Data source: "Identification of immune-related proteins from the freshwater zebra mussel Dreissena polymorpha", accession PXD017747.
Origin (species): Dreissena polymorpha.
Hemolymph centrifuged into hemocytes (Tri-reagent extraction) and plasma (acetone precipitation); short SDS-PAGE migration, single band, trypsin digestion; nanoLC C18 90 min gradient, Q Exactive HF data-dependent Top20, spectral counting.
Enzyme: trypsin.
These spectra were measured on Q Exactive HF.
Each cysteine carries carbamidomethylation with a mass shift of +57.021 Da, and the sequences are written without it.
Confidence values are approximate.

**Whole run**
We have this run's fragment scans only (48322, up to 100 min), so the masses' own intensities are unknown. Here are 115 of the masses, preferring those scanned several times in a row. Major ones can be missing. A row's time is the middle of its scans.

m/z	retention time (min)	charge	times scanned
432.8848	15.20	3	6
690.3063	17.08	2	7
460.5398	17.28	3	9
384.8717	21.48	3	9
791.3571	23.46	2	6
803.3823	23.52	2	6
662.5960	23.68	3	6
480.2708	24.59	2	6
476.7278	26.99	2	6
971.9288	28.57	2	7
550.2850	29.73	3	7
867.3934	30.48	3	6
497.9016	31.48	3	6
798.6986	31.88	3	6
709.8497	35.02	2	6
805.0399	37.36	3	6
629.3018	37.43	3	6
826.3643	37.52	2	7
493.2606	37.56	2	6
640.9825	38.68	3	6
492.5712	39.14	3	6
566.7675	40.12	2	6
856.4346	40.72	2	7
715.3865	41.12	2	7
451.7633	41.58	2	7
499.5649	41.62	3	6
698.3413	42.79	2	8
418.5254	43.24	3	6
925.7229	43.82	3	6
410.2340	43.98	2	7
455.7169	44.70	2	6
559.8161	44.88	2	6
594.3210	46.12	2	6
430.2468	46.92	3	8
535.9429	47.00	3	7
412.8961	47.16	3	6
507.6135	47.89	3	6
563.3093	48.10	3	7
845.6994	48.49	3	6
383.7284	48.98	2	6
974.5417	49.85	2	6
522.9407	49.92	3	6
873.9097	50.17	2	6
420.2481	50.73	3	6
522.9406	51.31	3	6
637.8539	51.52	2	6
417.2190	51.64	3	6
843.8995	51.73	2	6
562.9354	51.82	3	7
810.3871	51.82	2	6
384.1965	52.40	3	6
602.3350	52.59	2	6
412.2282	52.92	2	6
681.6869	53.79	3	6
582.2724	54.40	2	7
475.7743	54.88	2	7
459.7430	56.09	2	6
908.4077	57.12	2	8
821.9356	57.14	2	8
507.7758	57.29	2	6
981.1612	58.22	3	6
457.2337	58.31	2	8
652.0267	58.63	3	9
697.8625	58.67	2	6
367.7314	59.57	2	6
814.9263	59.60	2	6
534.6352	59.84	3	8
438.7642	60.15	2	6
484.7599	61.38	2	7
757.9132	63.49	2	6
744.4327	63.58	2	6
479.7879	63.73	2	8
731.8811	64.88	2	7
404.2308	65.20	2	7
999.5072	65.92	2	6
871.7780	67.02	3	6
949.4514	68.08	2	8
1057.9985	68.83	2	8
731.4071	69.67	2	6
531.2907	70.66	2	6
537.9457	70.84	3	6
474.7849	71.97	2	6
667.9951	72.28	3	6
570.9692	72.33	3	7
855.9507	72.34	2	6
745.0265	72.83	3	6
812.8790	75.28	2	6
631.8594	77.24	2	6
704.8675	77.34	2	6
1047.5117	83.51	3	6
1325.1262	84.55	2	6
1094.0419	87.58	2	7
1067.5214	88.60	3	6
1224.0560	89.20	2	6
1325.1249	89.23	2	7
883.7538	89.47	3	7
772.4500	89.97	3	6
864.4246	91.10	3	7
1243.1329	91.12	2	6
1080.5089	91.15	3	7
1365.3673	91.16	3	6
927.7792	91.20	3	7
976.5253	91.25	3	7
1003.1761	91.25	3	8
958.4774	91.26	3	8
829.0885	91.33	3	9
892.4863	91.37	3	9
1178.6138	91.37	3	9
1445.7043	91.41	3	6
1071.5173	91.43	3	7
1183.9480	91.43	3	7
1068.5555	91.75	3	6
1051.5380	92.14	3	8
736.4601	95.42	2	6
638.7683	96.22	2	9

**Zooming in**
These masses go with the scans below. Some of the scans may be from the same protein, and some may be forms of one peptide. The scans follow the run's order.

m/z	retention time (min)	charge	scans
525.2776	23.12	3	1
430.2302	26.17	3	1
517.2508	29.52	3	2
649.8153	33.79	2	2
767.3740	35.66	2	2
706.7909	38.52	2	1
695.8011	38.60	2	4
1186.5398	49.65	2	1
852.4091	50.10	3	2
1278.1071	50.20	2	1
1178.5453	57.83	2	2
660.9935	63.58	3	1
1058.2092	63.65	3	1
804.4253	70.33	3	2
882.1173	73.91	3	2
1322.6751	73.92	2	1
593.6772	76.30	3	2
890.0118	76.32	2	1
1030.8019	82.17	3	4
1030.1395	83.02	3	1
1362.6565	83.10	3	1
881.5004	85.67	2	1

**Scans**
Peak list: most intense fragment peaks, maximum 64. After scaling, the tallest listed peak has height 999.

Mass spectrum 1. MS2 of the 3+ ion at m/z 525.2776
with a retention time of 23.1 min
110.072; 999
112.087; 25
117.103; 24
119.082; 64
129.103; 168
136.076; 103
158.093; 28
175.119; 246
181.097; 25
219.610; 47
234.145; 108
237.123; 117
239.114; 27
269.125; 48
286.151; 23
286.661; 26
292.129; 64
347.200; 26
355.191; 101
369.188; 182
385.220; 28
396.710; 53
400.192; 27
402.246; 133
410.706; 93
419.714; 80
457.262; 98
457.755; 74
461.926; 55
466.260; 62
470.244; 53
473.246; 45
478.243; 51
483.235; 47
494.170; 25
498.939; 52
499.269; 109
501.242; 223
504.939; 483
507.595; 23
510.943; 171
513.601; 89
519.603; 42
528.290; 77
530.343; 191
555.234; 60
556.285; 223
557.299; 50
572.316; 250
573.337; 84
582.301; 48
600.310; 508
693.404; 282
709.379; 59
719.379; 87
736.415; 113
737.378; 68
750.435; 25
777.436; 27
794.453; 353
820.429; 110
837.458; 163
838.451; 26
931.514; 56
What each peak is: {"175.119": "y1 +R", "402.246": "y3 +NL", "736.415": "y5 +YK[+43.0058]", "837.458": "y6 +T", "286.151": "b2 +ER", "400.192": "b3 +N", "501.242": "b4 +T", "600.310": "b5 +V", "369.188": "b6^2 +H", "419.714": "b7^2 +T", "158.093": "y1-NH3", "385.220": "y3-NH3", "719.379": "y5-NH3", "820.429": "y6-NH3", "528.290": "y8-H2O^2", "269.125": "b2-NH3", "483.235": "b4-H2O", "582.301": "b5-H2O", "410.706": "b7-H2O^2", "473.246": "a4", "572.316": "a5", "519.603": "parent-NH3^3", "239.114": "int. HT", "110.072": "imm. H", "112.087": "imm. R-NH3", "136.076": "imm. Y"}
Peptide call: ERNTVHTYK[+43.0058]NLR 0.80

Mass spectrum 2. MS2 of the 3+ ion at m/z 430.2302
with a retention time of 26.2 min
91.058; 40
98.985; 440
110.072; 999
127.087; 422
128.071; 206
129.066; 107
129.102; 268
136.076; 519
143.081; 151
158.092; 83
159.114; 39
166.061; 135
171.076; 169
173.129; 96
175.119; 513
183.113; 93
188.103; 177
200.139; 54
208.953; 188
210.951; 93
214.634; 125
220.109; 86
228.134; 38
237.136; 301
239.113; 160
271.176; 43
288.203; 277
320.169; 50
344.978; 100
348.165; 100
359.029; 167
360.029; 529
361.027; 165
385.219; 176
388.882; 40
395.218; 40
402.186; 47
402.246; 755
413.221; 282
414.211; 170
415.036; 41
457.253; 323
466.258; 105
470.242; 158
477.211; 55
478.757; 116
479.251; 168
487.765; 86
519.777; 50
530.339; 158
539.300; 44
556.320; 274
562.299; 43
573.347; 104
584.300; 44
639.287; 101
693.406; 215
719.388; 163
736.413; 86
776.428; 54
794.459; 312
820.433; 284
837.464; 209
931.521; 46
What each peak is: {"175.119": "y1 +R", "288.203": "y2 +L", "402.246": "y3 +N", "573.347": "y4 +K[+43.0058]", "736.413": "y5 +Y", "837.464": "y6 +T", "487.765": "y7^2 +H", "158.092": "y1-NH3", "271.176": "y2-NH3", "385.219": "y3-NH3", "556.320": "y4-NH3", "719.388": "y5-NH3", "820.433": "y6-NH3", "478.757": "y7-H2O^2", "479.251": "y7-NH3^2", "188.103": "a2", "200.139": "int. NL-CO", "228.134": "int. NL", "237.136": "int. VH", "239.113": "int. HT", "562.299": "int. YK[+43.0058]NL", "110.072": "imm. H", "136.076": "imm. Y"}
Peptide call: NTVHTYK[+43.0058]NLR 0.90

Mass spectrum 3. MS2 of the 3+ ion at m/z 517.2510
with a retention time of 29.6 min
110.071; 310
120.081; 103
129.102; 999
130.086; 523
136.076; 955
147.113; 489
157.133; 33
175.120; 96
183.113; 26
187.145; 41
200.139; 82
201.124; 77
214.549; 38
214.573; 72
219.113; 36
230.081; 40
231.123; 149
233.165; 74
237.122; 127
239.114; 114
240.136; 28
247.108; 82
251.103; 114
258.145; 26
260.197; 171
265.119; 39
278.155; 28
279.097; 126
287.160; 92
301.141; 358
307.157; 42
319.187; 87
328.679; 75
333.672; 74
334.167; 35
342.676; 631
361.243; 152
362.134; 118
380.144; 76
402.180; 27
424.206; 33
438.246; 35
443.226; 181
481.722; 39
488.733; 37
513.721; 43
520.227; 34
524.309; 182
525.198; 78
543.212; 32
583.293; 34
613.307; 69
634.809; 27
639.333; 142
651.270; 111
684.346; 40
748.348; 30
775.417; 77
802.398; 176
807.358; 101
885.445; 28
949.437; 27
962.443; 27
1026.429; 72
What each peak is: {"147.113": "y1 +K", "260.197": "y2 +I", "361.243": "y3 +T", "524.309": "y4 +Y", "639.333": "y5 +D", "802.398": "y6 +Y", "949.437": "y7 +M[+15.9949]", "200.139": "b2 +AK", "438.246": "b4 +HT", "748.348": "b6 +YM[+15.9949]", "1026.429": "b8 +YD", "513.721": "b8^2", "129.102": "y1-H2O", "130.086": "y1-NH3", "183.113": "b2-NH3", "319.187": "b3-H2O", "583.293": "b5-H2O", "684.346": "b6-CH4SO", "962.443": "b8-CH4SO", "237.122": "int. TY-CO", "239.114": "int. HT", "247.108": "int. TY-H2O", "251.103": "int. YD-CO", "265.119": "int. TY", "279.097": "int. YD", "362.134": "int. DYT-H2O", "380.144": "int. DYT", "402.180": "int. HTY", "543.212": "int. YDYT", "110.071": "imm. H", "136.076": "imm. Y"}
Peptide call: AKHTYM[+15.9949]YDYTIK 0.99

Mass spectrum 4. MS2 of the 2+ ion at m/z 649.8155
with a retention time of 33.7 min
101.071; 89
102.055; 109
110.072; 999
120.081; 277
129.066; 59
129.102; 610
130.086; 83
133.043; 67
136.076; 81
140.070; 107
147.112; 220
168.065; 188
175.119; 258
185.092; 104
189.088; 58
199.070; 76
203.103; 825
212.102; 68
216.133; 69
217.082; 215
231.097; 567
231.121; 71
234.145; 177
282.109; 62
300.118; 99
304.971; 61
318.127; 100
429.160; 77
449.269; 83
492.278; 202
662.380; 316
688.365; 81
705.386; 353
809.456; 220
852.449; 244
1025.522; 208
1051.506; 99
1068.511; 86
What each peak is: {"147.112": "y1 +K", "234.145": "y2 +S", "492.278": "y4 +SK[+43.0058]", "705.386": "y7 +GGV", "852.449": "y8 +F", "1068.511": "y10 +SE", "231.097": "b2 +TE", "318.127": "b3 +S", "129.102": "y1-H2O", "130.086": "y1-NH3", "216.133": "y2-H2O", "688.365": "y7-NH3", "1051.506": "y10-NH3", "300.118": "b3-H2O", "429.160": "b4-H2O", "203.103": "a2", "189.088": "int. ES-CO", "199.070": "int. ES-H2O", "217.082": "int. ES", "102.055": "imm. E", "120.081": "imm. F"}
Peptide call: TESEFGGVSK[+43.0058]SK 0.85

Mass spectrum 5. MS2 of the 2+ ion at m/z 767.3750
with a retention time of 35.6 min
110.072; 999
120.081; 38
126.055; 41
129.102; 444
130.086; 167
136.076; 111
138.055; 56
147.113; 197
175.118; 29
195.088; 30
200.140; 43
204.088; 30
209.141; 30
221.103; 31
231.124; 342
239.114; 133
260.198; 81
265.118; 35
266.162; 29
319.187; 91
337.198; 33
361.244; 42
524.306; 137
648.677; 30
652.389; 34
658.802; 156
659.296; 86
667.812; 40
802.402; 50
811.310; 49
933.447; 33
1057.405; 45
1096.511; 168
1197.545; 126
Against scan 3, this peptide measures about 16.00 Da lighter. Recurring here: scan 3's b2, y1, y2, y3, y4 and y6. Moved by the same mass: scan 3's y7 to 933.447.
What each peak is: {"147.113": "y1 +K", "260.198": "y2 +I", "361.244": "y3 +T", "524.306": "y4 +Y", "802.402": "y6 +YD", "933.447": "y7 +M", "1096.511": "y8 +Y", "1197.545": "y9 +T", "667.812": "y10^2 +H", "200.140": "b2 +AK", "337.198": "b3 +H", "129.102": "y1-H2O", "130.086": "y1-NH3", "658.802": "y10-H2O^2", "659.296": "y10-NH3^2", "319.187": "b3-H2O", "221.103": "int. HT-H2O", "239.114": "int. HT", "265.118": "int. TY", "266.162": "int. KH", "110.072": "imm. H", "136.076": "imm. Y"}
Peptide call: AKHTYMYDYTIK 0.99

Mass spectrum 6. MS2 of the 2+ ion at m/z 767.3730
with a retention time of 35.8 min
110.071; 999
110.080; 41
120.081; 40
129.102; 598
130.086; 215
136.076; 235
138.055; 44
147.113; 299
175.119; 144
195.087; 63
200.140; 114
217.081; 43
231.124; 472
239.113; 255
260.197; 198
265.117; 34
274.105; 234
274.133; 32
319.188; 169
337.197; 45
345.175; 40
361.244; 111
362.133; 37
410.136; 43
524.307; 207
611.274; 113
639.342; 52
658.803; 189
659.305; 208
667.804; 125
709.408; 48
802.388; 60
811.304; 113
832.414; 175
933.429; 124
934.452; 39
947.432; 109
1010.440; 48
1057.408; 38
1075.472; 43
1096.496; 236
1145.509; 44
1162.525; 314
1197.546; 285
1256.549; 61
The same precursor as scan 5 and at about the same time. Recurring here: scan 5's y2, y3, y4, y6, y7, y8, y9 and y10^2.
What each peak is: {"147.113": "y1 +K", "260.197": "y2 +I", "361.244": "y3 +T", "524.307": "y4 +Y", "639.342": "y5 +D", "802.388": "y6 +Y", "933.429": "y7 +M", "1096.496": "y8 +Y", "1197.546": "y9 +T", "667.804": "y10^2 +H", "200.140": "b2 +AK", "337.197": "b3 +H", "1010.440": "b8", "129.102": "y1-H2O", "130.086": "y1-NH3", "658.803": "y10-H2O^2", "319.188": "b3-H2O", "1256.549": "b10-H2O", "239.113": "int. HT", "265.117": "int. TY", "410.136": "int. MYD", "110.071": "imm. H", "136.076": "imm. Y", "659.305": "y10-H2O^2 M+1"}
Peptide call: AKHTYMYDYTIK 0.99

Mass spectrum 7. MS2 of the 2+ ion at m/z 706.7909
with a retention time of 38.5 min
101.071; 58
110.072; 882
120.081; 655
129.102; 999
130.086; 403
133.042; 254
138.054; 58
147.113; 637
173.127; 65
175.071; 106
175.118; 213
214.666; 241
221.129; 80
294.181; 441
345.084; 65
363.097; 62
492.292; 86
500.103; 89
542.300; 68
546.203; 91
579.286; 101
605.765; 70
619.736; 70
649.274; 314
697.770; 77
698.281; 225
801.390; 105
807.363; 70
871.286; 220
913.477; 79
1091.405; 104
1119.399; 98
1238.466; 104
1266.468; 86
What each peak is: {"147.113": "y1 +K", "294.181": "y2 +F", "542.300": "y4 +TF", "913.477": "y7 +KQD", "605.765": "y9^2 +CD[+21.9819]", "649.274": "y10^2 +S", "363.097": "b3 +DSC", "500.103": "b4 +D[+21.9819]", "871.286": "b7 +KQD", "1119.399": "b9 +TF", "1266.468": "b10 +F", "129.102": "y1-H2O", "130.086": "y1-NH3", "345.084": "b3-H2O", "175.071": "a2", "1091.405": "a9", "698.281": "parent-NH3^2", "101.071": "imm. Q", "120.081": "imm. F", "133.042": "imm. C(cam)"}
Peptide call: DSCDKQDTFFK plus a sodium ion in place of a proton (+21.982 Da), site not determined 0.90

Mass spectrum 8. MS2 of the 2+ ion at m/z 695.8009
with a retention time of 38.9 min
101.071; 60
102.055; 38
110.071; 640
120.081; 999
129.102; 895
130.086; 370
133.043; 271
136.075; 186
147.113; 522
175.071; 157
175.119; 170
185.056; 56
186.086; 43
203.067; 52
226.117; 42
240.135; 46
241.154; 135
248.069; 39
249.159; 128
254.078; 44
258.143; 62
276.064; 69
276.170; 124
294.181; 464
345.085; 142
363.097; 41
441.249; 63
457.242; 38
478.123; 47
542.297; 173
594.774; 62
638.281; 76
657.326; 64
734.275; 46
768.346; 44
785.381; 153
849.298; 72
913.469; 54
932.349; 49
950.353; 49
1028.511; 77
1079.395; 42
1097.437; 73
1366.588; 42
Against scan 7, the neutral mass is about 21.98 Da lighter. Shared peaks include scan 7's b3, y1, y2, y4 and y7. Shifted by that mass, divided by the ion's charge: that scan's b4 to 478.123, b7 to 849.298, y9^2 to 594.774, y10^2 to 638.281.
What each peak is: {"147.113": "y1 +K", "294.181": "y2 +F", "441.249": "y3 +F", "542.297": "y4 +T", "657.326": "y5 +D", "785.381": "y6 +Q", "913.469": "y7 +K", "457.242": "y7^2", "1028.511": "y8 +D", "594.774": "y9^2 +C", "638.281": "y10^2 +S", "203.067": "b2 +DS", "363.097": "b3 +C", "478.123": "b4 +D", "734.275": "b6 +KQ", "849.298": "b7 +D", "950.353": "b8 +T", "129.102": "y1-H2O", "130.086": "y1-NH3", "276.170": "y2-H2O", "768.346": "y6-NH3", "185.056": "b2-H2O", "345.085": "b3-H2O", "932.349": "b8-H2O", "1079.395": "b9-H2O", "175.071": "a2", "248.069": "int. SC", "276.064": "int. CD", "101.071": "imm. Q", "120.081": "imm. F", "133.043": "imm. C(cam)"}
Peptide call: DSCDKQDTFFK 0.99

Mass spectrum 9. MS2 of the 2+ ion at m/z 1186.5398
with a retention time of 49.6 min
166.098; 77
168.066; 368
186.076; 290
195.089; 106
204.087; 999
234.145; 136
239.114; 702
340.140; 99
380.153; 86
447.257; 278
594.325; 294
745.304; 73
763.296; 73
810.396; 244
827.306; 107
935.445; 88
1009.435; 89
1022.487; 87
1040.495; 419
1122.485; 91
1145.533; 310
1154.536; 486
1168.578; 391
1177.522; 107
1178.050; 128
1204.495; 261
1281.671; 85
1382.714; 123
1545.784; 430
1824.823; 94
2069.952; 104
What each peak is: {"234.145": "y2 +SK", "447.257": "y5 +GGV", "594.325": "y6 +F", "810.396": "y8 +SE", "1040.495": "y10 +TE", "1168.578": "y11 +K", "1281.671": "y12 +I", "1382.714": "y13 +T", "1545.784": "y14 +Y", "239.114": "b2 +HT", "827.306": "b6", "1204.495": "b9 +YTI", "1022.487": "y10-H2O", "1154.536": "parent-CH4SO^2", "1177.522": "parent-H2O^2"}
Peptide call: HTYM[+15.9949]YDYTIKTESEFGGVSK 0.99

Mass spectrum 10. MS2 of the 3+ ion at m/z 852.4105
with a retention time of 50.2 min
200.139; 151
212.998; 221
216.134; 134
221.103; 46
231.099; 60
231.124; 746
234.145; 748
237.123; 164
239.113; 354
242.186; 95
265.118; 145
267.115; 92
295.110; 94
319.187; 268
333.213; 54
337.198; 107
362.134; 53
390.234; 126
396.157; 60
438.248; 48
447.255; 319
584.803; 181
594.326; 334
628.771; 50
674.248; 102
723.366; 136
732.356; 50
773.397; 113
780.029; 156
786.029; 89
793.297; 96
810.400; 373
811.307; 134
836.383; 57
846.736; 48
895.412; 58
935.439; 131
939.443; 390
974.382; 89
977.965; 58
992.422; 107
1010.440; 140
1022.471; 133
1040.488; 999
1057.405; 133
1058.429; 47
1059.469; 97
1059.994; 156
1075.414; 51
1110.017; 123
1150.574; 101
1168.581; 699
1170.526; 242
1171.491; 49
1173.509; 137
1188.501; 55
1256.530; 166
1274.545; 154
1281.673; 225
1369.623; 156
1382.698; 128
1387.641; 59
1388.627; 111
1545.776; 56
Relative to scan 5, this peptide measures about 1021.47 Da heavier. Recurring here: scan 5's b2 and b3. Moved by the same mass: scan 5's y1 to 1168.581 (y11 here), y2 to 1281.673 (y12 here), y3 to 1382.698 (y13 here), y4 to 1545.776 (y14 here).
What each peak is: {"234.145": "y2 +SK", "333.213": "y3 +V", "390.234": "y4 +G", "447.255": "y5 +G", "594.326": "y6 +F", "723.366": "y7 +E", "810.400": "y8 +S", "939.443": "y9 +E", "1040.488": "y10 +T", "1168.581": "y11 +K", "584.803": "y11^2", "1281.673": "y12 +I", "1382.698": "y13 +T", "1545.776": "y14 +Y", "773.397": "y14^2", "977.965": "y17^2 +MYD", "1110.017": "y19^2 +TY", "786.029": "y20^3 +H", "200.139": "b2 +AK", "337.198": "b3 +H", "438.248": "b4 +T", "732.356": "b6 +YM", "895.412": "b7 +Y", "1010.440": "b8 +D", "1173.509": "b9 +Y", "1274.545": "b10 +T", "1387.641": "b11 +I", "216.134": "y2-H2O", "1022.471": "y10-H2O", "1150.574": "y11-H2O", "319.187": "b3-H2O", "992.422": "b8-H2O", "1256.530": "b10-H2O", "628.771": "b10-H2O^2", "1369.623": "b11-H2O", "846.736": "parent-NH3^3", "221.103": "int. HT-H2O", "231.099": "int. TE", "237.123": "int. TY-CO", "239.113": "int. HT", "242.186": "int. IK", "265.118": "int. TY", "267.115": "int. YM-CO", "295.110": "int. YM", "396.157": "int. TYM"}
Peptide call: AKHTYMYDYTIKTESEFGGVSK 0.99

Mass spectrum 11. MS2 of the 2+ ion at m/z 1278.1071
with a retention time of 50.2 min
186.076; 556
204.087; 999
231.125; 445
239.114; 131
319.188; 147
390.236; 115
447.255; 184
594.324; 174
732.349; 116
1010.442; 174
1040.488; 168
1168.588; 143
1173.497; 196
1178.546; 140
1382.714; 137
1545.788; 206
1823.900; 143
Same neutral mass as scan 10, at another charge and at about the same time. Recurring here: that scan's b9, y4, y5, y6, y10, y11, y13 and y14.
What each peak is: {"390.236": "y4", "447.255": "y5 +G", "594.324": "y6 +F", "1040.488": "y10", "1168.588": "y11 +K", "1382.714": "y13 +TI", "1545.788": "y14 +Y", "1178.546": "y20^2", "732.349": "b6", "1010.442": "b8 +YD", "1173.497": "b9 +Y", "319.188": "b3-H2O", "239.114": "int. HT"}
Peptide call: AKHTYMYDYTIKTESEFGGVSK 0.90

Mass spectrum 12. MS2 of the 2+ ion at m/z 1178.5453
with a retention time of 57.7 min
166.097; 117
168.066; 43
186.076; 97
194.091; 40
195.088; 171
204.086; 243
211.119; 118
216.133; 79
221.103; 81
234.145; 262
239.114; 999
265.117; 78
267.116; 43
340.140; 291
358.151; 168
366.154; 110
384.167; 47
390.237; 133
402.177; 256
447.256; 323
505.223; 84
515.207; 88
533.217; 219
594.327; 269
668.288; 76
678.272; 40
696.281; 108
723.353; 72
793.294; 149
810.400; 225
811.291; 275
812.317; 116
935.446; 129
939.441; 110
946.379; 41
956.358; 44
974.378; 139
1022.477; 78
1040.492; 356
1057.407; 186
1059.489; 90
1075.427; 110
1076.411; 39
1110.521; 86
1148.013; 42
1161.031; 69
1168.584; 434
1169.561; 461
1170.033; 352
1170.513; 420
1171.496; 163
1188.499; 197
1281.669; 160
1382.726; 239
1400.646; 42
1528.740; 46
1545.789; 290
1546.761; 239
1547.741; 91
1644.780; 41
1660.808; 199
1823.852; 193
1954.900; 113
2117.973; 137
Relative to scan 9, the neutral mass is about 15.99 Da lighter. The peaks in common include that scan's y5, y6, y8, y10, y11, y12, y13 and y14. Moved by the same mass: scan 9's b9 to 1188.499.
What each peak is: {"234.145": "y2 +SK", "390.237": "y4 +GV", "447.256": "y5 +G", "594.327": "y6 +F", "810.400": "y8 +SE", "939.441": "y9 +E", "1040.492": "y10 +T", "1168.584": "y11 +K", "1281.669": "y12 +I", "1382.726": "y13 +T", "1545.789": "y14 +Y", "1660.808": "y15 +D", "1954.900": "y17 +MY", "2117.973": "y18 +Y", "1059.489": "y18^2", "239.114": "b2 +HT", "402.177": "b3 +Y", "533.217": "b4 +M", "696.281": "b5 +Y", "974.378": "b7 +DY", "1075.427": "b8 +T", "1188.499": "b9 +I", "216.133": "y2-H2O", "1022.477": "y10-H2O", "1528.740": "y14-NH3", "221.103": "b2-H2O", "384.167": "b3-H2O", "515.207": "b4-H2O", "678.272": "b5-H2O", "793.294": "b6-H2O", "956.358": "b7-H2O", "1057.407": "b8-H2O", "211.119": "a2", "505.223": "a4", "668.288": "a5", "946.379": "a7", "1170.033": "parent-NH3^2", "265.117": "int. TY"}
Peptide call: HTYMYDYTIKTESEFGGVSK 0.99

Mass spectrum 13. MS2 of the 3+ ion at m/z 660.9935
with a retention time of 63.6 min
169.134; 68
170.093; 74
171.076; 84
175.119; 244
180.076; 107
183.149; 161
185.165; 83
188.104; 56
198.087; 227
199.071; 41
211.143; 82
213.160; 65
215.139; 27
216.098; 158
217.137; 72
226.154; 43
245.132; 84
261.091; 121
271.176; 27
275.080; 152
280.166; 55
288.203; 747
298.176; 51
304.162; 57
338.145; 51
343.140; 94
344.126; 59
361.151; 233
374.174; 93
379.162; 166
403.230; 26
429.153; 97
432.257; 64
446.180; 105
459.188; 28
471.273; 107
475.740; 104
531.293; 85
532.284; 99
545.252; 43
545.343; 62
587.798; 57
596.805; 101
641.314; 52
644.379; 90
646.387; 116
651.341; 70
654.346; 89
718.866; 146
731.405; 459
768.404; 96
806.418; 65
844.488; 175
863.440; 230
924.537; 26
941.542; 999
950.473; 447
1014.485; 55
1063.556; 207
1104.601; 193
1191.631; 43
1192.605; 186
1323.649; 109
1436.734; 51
What each peak is: {"175.119": "y1 +R", "304.162": "y2 +E", "432.257": "y3 +K", "545.343": "y4 +L", "646.387": "y5 +T", "806.418": "y6 +C", "863.440": "y7 +G", "950.473": "y8 +S", "475.740": "y8^2", "1063.556": "y9 +L", "532.284": "y9^2", "1192.605": "y10 +E", "596.805": "y10^2", "1323.649": "y11 +M", "1436.734": "y12 +L", "718.866": "y12^2", "768.404": "y13^2 +V", "275.080": "b2 +NC", "446.180": "b3 +K[+43.0058]", "545.252": "b4 +V", "587.798": "y10-H2O^2", "429.153": "b3-NH3", "641.314": "b5-NH3", "1014.485": "b8-NH3", "374.174": "int. LME"}
Peptide call: NCK[+43.0058]VLMELSGCTLKER 0.90

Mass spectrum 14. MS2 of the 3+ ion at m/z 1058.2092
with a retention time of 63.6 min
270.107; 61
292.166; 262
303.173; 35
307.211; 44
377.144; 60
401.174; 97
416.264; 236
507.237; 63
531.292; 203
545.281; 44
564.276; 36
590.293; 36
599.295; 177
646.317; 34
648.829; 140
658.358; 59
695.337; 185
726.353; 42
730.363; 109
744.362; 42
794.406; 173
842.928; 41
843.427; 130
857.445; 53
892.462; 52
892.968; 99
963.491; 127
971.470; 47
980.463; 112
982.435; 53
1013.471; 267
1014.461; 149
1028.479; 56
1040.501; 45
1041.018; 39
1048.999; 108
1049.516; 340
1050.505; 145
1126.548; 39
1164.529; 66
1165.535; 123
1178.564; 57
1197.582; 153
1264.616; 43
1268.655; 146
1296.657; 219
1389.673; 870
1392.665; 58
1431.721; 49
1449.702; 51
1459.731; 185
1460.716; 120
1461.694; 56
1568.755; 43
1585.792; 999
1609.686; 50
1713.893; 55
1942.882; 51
What each peak is: {"303.173": "y2 +QR", "416.264": "y3 +L", "531.292": "y4 +D", "646.317": "y5 +D", "963.491": "y8 +GFL", "1178.564": "y10 +SQ", "1389.673": "y12 +PN", "695.337": "y12^2", "1585.792": "y14 +PV", "1713.893": "y15 +K", "857.445": "y15^2", "401.174": "b3 +ERD", "744.362": "b7", "1013.471": "b10 +PGD", "507.237": "b10^2", "1126.548": "b11 +I", "1197.582": "b12 +A", "599.295": "b12^2", "1296.657": "b13 +V", "648.829": "b13^2", "1459.731": "b14 +Y", "730.363": "b14^2", "794.406": "b15^2 +K", "842.928": "b16^2 +P", "892.462": "b17^2 +V", "1568.755": "y14-NH3", "726.353": "b7-H2O", "590.293": "b12-H2O^2", "1268.655": "a13", "1431.721": "a14", "270.107": "int. PGD", "292.166": "int. YK", "892.968": "b17^2 M+1"}
Peptide call: ERDKGASPGDIAVYKPVPNSQGFLDDLQR 0.98

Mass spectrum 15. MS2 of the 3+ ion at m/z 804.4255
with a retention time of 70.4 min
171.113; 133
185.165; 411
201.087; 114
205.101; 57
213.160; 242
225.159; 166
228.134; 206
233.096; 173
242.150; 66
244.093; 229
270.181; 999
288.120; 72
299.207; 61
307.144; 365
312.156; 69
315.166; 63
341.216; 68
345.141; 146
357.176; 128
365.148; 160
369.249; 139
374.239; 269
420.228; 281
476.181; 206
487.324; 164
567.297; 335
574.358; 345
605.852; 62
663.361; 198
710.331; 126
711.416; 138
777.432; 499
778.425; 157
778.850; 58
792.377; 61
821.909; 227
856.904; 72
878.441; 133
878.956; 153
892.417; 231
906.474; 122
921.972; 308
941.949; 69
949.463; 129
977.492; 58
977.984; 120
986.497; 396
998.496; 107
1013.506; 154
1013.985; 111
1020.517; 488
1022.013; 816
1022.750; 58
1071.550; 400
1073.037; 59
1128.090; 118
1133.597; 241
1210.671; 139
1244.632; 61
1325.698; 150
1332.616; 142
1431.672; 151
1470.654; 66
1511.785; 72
What each peak is: {"374.239": "y3 +NIK", "487.324": "y4 +L", "574.358": "y5 +S", "711.416": "y6 +H", "1210.671": "y10", "605.852": "y10^2", "1325.698": "y11 +D", "663.361": "y11^2", "1511.785": "y13 +AD", "821.909": "y14^2 +M", "878.441": "y15^2 +I", "921.972": "y16^2 +S", "986.497": "y17^2 +E", "1022.013": "y18^2 +A", "1071.550": "y19^2 +V", "1128.090": "y20^2 +I", "270.181": "b3 +GVI", "369.249": "b4 +V", "977.492": "y17-H2O^2", "977.984": "y17-NH3^2", "1013.506": "y18-NH3^2", "171.113": "int. VA", "185.165": "int. VI-CO", "201.087": "int. AE", "213.160": "int. VI", "228.134": "int. LN", "288.120": "int. AES", "315.166": "int. SLN", "341.216": "int. LNI"}
Peptide call: GVIVAESIMADDRETLHSLNIK 0.99

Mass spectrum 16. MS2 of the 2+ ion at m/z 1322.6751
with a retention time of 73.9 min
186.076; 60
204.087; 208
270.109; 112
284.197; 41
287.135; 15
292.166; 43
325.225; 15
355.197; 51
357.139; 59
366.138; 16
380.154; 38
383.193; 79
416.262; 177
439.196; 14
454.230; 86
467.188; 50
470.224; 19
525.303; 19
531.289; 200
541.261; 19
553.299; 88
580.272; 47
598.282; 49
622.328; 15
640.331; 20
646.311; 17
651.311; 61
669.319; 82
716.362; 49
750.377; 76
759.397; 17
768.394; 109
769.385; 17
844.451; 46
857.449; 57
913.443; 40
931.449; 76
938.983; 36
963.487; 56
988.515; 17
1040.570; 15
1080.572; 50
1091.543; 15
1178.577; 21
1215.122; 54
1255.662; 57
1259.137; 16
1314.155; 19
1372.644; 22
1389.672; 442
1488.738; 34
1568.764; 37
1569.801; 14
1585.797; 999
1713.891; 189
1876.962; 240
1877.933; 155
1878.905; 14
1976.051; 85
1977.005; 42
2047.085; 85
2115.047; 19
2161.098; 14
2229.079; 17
Relative to scan 14, this peptide measures about 528.27 Da lighter. The peaks in common include that scan's y4, y5, y8, y10, y12, y14, y15 and y15^2. Moved by the same mass: scan 14's b11 to 598.282 (b7 here), b12 to 669.319 (b8 here), b13 to 768.394 (b9 here), b14 to 931.449 (b10 here).
What each peak is: {"416.262": "y3 +LQR", "531.289": "y4 +D", "646.311": "y5 +D", "759.397": "y6 +L", "963.487": "y8 +GF", "1091.543": "y9 +Q", "1178.577": "y10 +S", "1389.672": "y12 +PN", "1488.738": "y13 +V", "1585.797": "y14 +P", "1713.891": "y15 +K", "857.449": "y15^2", "1876.962": "y16 +Y", "938.983": "y16^2", "988.515": "y17^2 +V", "2047.085": "y18 +A", "1080.572": "y19^2 +I", "1215.122": "y22^2 +PGD", "598.282": "b7", "669.319": "b8 +A", "768.394": "b9 +V", "931.449": "b10 +Y", "1255.662": "b13 +KPV", "2229.079": "b22", "1372.644": "y12-NH3", "1568.764": "y14-NH3", "467.188": "b6-H2O", "580.272": "b7-H2O", "651.311": "b8-H2O", "750.377": "b9-H2O", "913.443": "b10-H2O", "1314.155": "parent-NH3^2", "270.109": "int. PGD", "284.197": "int. IAV", "292.166": "int. YK", "325.225": "int. KPV", "357.139": "int. SPGD", "383.193": "int. PGDI", "454.230": "int. PGDIA", "553.299": "int. PGDIAV"}
Peptide call: GASPGDIAVYKPVPNSQGFLDDLQR 0.99

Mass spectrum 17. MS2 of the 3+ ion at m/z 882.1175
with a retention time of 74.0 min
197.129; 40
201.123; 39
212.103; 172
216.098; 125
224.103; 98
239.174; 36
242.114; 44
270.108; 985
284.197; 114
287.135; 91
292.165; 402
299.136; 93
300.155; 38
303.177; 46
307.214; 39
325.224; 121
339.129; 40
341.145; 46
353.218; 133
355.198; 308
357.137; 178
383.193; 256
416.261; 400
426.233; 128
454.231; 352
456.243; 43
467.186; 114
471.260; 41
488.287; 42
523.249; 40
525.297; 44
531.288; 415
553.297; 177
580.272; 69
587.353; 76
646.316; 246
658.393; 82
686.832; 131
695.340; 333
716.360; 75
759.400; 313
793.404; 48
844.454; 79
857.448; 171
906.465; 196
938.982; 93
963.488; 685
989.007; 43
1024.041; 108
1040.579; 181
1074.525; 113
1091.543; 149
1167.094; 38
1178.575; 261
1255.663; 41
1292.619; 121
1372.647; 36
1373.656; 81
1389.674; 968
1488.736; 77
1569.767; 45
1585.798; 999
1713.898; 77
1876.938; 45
The same neutral mass as scan 16, at another charge and at about the same time. Recurring here: scan 16's y10, y12, y13, y14, y15, y15^2, y16 and y16^2.
What each peak is: {"303.177": "y2 +QR", "416.261": "y3 +L", "531.288": "y4 +D", "646.316": "y5 +D", "759.400": "y6 +L", "906.465": "y7 +F", "963.488": "y8 +G", "1091.543": "y9 +Q", "1178.575": "y10 +S", "1292.619": "y11 +N", "1389.674": "y12 +P", "695.340": "y12^2", "1488.736": "y13 +V", "1585.798": "y14 +P", "793.404": "y14^2", "1713.898": "y15 +K", "857.448": "y15^2", "1876.938": "y16 +Y", "938.982": "y16^2", "1024.041": "y18^2 +AV", "216.098": "b3 +GAS", "1255.663": "b13", "1074.525": "y9-NH3", "1372.647": "y12-NH3", "686.832": "y12-NH3^2", "467.186": "b6-H2O", "580.272": "b7-H2O", "197.129": "int. PV", "212.103": "int. PN", "224.103": "int. SPG-H2O", "242.114": "int. SPG", "270.108": "int. PGD", "284.197": "int. IAV", "292.165": "int. YK", "299.136": "int. PNS", "300.155": "int. DIA", "325.224": "int. KPV", "357.137": "int. SPGD", "383.193": "int. PGDI", "454.231": "int. PGDIA", "488.287": "int. VYKP", "553.297": "int. PGDIAV"}
Peptide call: GASPGDIAVYKPVPNSQGFLDDLQR 0.99

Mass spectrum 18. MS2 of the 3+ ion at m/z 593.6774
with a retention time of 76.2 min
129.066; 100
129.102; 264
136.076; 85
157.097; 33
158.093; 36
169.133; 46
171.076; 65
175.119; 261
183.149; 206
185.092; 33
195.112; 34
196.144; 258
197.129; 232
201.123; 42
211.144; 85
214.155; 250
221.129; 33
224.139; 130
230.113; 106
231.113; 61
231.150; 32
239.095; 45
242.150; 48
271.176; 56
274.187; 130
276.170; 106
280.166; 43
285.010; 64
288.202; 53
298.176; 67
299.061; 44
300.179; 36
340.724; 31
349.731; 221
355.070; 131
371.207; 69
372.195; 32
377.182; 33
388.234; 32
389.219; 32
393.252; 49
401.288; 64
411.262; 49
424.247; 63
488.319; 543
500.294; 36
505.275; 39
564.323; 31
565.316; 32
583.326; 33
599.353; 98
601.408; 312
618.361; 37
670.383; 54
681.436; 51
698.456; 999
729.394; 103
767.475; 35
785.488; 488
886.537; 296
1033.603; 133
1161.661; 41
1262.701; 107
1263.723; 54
What each peak is: {"175.119": "y1 +R", "288.202": "y2 +I", "401.288": "y3 +L", "488.319": "y4 +S", "601.408": "y5 +L", "698.456": "y6 +P", "349.731": "y6^2", "785.488": "y7 +S", "886.537": "y8 +T", "1033.603": "y9 +F", "1161.661": "y10 +Q", "1262.701": "y11 +T", "242.150": "b2 +QI", "389.219": "b3 +F", "618.361": "b5 +KT", "158.093": "y1-NH3", "271.176": "y2-NH3", "340.724": "y6-H2O^2", "767.475": "y7-H2O", "224.139": "b2-H2O", "371.207": "b3-H2O", "372.195": "b3-NH3", "729.394": "b6-NH3", "214.155": "a2", "157.097": "int. SP-CO", "183.149": "int. PL-CO", "185.092": "int. SP", "201.123": "int. LS", "211.144": "int. PL", "230.113": "int. TQ", "276.170": "int. FK", "280.166": "int. SPL-H2O", "298.176": "int. SPL", "377.182": "int. TQF", "411.262": "int. PLSL", "505.275": "int. FKTQ"}
Peptide call: QIFKTQFTSPLSLIR 0.99

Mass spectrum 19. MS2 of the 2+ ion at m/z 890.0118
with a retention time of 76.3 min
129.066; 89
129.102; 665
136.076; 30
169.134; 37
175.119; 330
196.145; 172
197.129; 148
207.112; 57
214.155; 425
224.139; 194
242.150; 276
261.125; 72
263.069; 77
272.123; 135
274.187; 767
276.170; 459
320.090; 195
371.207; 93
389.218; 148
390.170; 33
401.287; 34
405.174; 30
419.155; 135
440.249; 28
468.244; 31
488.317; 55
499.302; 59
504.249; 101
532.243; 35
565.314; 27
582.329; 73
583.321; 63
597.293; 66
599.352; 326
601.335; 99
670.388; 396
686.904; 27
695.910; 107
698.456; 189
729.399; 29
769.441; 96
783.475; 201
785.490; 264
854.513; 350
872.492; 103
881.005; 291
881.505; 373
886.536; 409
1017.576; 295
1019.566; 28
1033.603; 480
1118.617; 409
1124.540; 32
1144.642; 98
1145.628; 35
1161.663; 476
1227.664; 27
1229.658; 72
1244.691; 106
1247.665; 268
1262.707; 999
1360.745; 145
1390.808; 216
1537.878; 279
The same neutral mass as scan 18, at another charge and at about the same time. Shared peaks include scan 18's y3, y4, y6, y7, y8, y9, y10 and y11.
What each peak is: {"175.119": "y1 +R", "401.287": "y3 +LI", "488.317": "y4 +S", "698.456": "y6 +PL", "785.490": "y7 +S", "886.536": "y8 +T", "1033.603": "y9 +F", "1161.663": "y10 +Q", "1262.707": "y11 +T", "1390.808": "y12 +K", "695.910": "y12^2", "1537.878": "y13 +F", "769.441": "y13^2", "242.150": "b2 +QI", "389.218": "b3 +F", "1144.642": "y10-NH3", "1244.691": "y11-H2O", "686.904": "y12-H2O^2", "224.139": "b2-H2O", "371.207": "b3-H2O", "499.302": "b4-H2O", "601.335": "b5-NH3", "729.399": "b6-NH3", "214.155": "a2", "881.005": "parent-H2O^2", "881.505": "parent-NH3^2", "276.170": "int. FK"}
Peptide call: QIFKTQFTSPLSLIR 0.99

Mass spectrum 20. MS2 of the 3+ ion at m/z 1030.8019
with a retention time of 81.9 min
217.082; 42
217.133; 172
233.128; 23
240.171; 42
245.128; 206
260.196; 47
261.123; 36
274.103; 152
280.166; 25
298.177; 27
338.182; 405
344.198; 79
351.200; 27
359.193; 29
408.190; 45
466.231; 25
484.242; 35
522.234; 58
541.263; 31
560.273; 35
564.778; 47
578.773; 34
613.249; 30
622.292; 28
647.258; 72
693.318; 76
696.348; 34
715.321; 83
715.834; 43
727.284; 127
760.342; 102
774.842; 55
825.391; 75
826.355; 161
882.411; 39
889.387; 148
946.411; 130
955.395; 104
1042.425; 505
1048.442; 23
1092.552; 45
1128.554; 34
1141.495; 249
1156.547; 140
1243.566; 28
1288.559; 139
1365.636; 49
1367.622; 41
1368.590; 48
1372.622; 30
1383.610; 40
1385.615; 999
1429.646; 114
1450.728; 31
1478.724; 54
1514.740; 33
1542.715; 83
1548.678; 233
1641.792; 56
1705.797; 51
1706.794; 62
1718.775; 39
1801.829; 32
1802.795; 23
What each peak is: {"338.182": "y2 +YR", "727.284": "y5 +NCD", "826.355": "y6 +V", "955.395": "y7 +E", "1042.425": "y8 +S", "1141.495": "y9 +V", "1288.559": "y10 +F", "1385.615": "y11 +P", "693.318": "y11^2", "1548.678": "y12 +Y", "774.842": "y12^2", "1718.775": "y14 +GI", "647.258": "b6", "760.342": "b7 +L", "889.387": "b8 +E", "946.411": "b9 +G", "522.234": "b10^2 +P", "1156.547": "b11 +I", "578.773": "b11^2", "1243.566": "b12 +S", "622.292": "b12^2", "1372.622": "b13 +E", "1429.646": "b14 +G", "715.321": "b14^2", "1542.715": "b15 +I", "1705.797": "b16 +Y", "1367.622": "y11-H2O", "1368.590": "y11-NH3", "696.348": "b7-CH4SO", "825.391": "b8-CH4SO", "882.411": "b9-CH4SO", "1092.552": "b11-CH4SO", "1365.636": "b14-CH4SO", "1478.724": "b15-CH4SO", "1641.792": "b16-CH4SO", "1128.554": "a11", "1514.740": "a15", "217.082": "int. SE", "217.133": "int. PF-CO", "233.128": "int. YP-CO", "245.128": "int. PF", "261.123": "int. YP", "274.103": "int. SEG", "280.166": "int. PIS-H2O", "298.177": "int. PIS", "344.198": "int. PFV", "408.190": "int. YPF", "484.242": "int. PISEG", "560.273": "int. PFVSE", "1706.794": "b16 M+1"}
Peptide call: TM[+15.9949]HGGFLEGPISEGIYPFVSEVNCDYR 0.99

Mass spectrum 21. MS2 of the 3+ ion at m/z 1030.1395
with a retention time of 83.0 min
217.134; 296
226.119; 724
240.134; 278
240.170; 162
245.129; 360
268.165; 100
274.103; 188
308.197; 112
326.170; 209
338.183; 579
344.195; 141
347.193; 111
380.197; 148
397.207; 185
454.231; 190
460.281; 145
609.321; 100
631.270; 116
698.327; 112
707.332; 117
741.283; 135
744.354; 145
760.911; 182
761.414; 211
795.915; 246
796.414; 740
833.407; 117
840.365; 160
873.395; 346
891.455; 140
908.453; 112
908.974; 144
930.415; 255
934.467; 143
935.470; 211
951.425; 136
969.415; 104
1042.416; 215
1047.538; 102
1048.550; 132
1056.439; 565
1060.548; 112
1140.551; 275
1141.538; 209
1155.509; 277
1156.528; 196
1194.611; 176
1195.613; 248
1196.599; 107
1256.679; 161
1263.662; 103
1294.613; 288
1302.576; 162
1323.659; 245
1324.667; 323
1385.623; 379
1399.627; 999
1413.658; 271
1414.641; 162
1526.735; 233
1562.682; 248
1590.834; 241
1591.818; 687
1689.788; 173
What each peak is: nothing assigned
Peptide call: unidentified

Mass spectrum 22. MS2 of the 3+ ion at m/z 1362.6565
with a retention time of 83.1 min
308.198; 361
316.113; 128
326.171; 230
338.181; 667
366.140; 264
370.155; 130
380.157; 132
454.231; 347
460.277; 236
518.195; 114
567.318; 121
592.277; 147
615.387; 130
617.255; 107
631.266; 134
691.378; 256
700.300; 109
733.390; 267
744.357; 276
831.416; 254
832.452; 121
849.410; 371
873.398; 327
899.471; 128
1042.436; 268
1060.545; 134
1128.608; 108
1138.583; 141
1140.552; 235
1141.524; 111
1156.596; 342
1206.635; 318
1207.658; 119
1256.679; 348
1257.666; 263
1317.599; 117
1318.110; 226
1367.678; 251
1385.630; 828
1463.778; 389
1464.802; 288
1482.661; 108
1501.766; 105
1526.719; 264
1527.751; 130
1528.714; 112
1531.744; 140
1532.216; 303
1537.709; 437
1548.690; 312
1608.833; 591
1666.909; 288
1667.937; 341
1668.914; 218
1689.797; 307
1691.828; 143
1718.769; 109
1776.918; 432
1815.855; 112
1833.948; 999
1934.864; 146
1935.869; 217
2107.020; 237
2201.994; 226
What each peak is: {"370.155": "b3 +TMH", "631.266": "b6 +GGF", "744.357": "b7 +L", "873.398": "b8 +E", "1140.552": "b11 +GPI", "1526.719": "b15", "1689.797": "b16 +Y", "1528.714": "b27^2"}
Peptide call: TMHGGFLEGPISEGIYPFVSEVNCDYRLGNANRLNR picked at isotope +3 0.15; else TMHGGFLEGPISEGIYPFVSEVNCDYRLGN[+0.9840]ANRLNR picked at isotope +2 0.10; else TMHGGFLEGPISEGIYPFVSEVN[+0.9840]CDYRLGNANRLNR picked at isotope +2 0.10; else TMHGGFLEGPISEGIYPFVSEVNCDYRLGNANRLN[+0.9840]R picked at isotope +2 0.10
Either deamidation, or the instrument picked a heavier isotope.

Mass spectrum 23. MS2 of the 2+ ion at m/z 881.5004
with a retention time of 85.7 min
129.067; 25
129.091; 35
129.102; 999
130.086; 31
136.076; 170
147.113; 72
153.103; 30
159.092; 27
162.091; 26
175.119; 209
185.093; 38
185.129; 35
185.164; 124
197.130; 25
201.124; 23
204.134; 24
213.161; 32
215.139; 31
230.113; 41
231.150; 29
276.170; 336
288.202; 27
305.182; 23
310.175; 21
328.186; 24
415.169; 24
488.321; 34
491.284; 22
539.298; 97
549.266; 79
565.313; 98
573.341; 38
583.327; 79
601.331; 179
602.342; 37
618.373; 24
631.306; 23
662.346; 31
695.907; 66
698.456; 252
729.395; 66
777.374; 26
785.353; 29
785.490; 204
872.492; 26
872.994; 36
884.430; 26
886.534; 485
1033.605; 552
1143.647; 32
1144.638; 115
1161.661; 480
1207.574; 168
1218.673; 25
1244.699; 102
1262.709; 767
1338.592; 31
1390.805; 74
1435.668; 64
Against scan 19, this peptide measures about 17.02 Da lighter. Recurring here: scan 19's y6, y7, y8, y9, y10, y11, y12 and y12^2.
What each peak is: {"175.119": "y1 +R", "288.202": "y2 +I", "488.321": "y4 +SL", "698.456": "y6 +PL", "785.490": "y7 +S", "886.534": "y8 +T", "1033.605": "y9 +F", "1161.661": "y10 +Q", "1262.709": "y11 +T", "1390.805": "y12 +K", "695.907": "y12^2", "601.331": "b5", "729.395": "b6 +Q", "1143.647": "y10-H2O", "1144.638": "y10-NH3", "1244.699": "y11-H2O", "583.327": "b5-H2O", "197.130": "a2", "573.341": "a5", "872.492": "parent-H2O^2", "872.994": "parent-NH3^2", "185.093": "int. SP", "201.124": "int. LS", "230.113": "int. TQ", "276.170": "int. FK"}
Peptide call: [-17.0265]-QIFKTQFTSPLSLIR 0.99

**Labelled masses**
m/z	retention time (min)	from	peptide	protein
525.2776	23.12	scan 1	ERNTVHTYK[+43.0058]NLR (uncertain)	Vitellogenin domain-containing protein (A0A9D4BFA6), if the peptide is right
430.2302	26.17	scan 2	NTVHTYK[+43.0058]NLR	Vitellogenin domain-containing protein (A0A9D4BFA6)
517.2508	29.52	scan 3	AKHTYM[+15.9949]YDYTIK	Vitellogenin domain-containing protein (A0A9D4BFA6)
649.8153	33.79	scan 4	TESEFGGVSK[+43.0058]SK	Vitellogenin domain-containing protein (A0A9D4BFA6)
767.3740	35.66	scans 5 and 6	AKHTYMYDYTIK	Vitellogenin domain-containing protein (A0A9D4BFA6)
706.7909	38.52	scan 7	DSCDKQDTFFK and a sodium ion in place of a proton (+21.982 Da), position not fixed by the fragments	Vitellogenin domain-containing protein (A0A9D4BFA6)
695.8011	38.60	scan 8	DSCDKQDTFFK	Vitellogenin domain-containing protein (A0A9D4BFA6)
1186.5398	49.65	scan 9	HTYM[+15.9949]YDYTIKTESEFGGVSK	Vitellogenin domain-containing protein (A0A9D4BFA6)
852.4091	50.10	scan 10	AKHTYMYDYTIKTESEFGGVSK	Vitellogenin domain-containing protein (A0A9D4BFA6)
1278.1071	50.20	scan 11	AKHTYMYDYTIKTESEFGGVSK	Vitellogenin domain-containing protein (A0A9D4BFA6)
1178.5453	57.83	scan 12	HTYMYDYTIKTESEFGGVSK	Vitellogenin domain-containing protein (A0A9D4BFA6)
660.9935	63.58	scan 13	NCK[+43.0058]VLMELSGCTLKER	Vitellogenin domain-containing protein (A0A9D4BFA6)
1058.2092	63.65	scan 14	ERDKGASPGDIAVYKPVPNSQGFLDDLQR	Vitellogenin domain-containing protein (A0A9D4BFA6)
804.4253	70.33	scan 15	GVIVAESIMADDRETLHSLNIK	Vitellogenin domain-containing protein (A0A9D4BFA6)
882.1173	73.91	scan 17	GASPGDIAVYKPVPNSQGFLDDLQR	Vitellogenin domain-containing protein (A0A9D4BFA6)
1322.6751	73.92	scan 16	GASPGDIAVYKPVPNSQGFLDDLQR	Vitellogenin domain-containing protein (A0A9D4BFA6)
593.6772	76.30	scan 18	QIFKTQFTSPLSLIR	Vitellogenin domain-containing protein (A0A9D4BFA6)
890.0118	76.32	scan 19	QIFKTQFTSPLSLIR	Vitellogenin domain-containing protein (A0A9D4BFA6)
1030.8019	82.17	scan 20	TM[+15.9949]HGGFLEGPISEGIYPFVSEVNCDYR	Vitellogenin domain-containing protein (A0A9D4BFA6)
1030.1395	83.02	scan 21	no label	-
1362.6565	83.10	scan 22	TMHGGFLEGPISEGIYPFVSEVNCDYRLGNANRLNR picked at isotope +3 (only a guess)	Vitellogenin domain-containing protein (A0A9D4BFA6), if the peptide is right
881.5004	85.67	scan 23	[-17.0265]-QIFKTQFTSPLSLIR	Vitellogenin domain-containing protein (A0A9D4BFA6)

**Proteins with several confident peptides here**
- Scans 2, 3, 4, 5, 6, 7, 8, 9, 10, 11, 12, 13, 14, 15, 16, 17, 18, 19, 20 and 23: 12 peptides of Vitellogenin domain-containing protein (DPMN_192633, A0A9D4BFA6). These scans cover residues 36-70, 86-128, 138-159, 201-210 and 216-257 of its 1555 residues. Scans 1 and 22 may belong here too.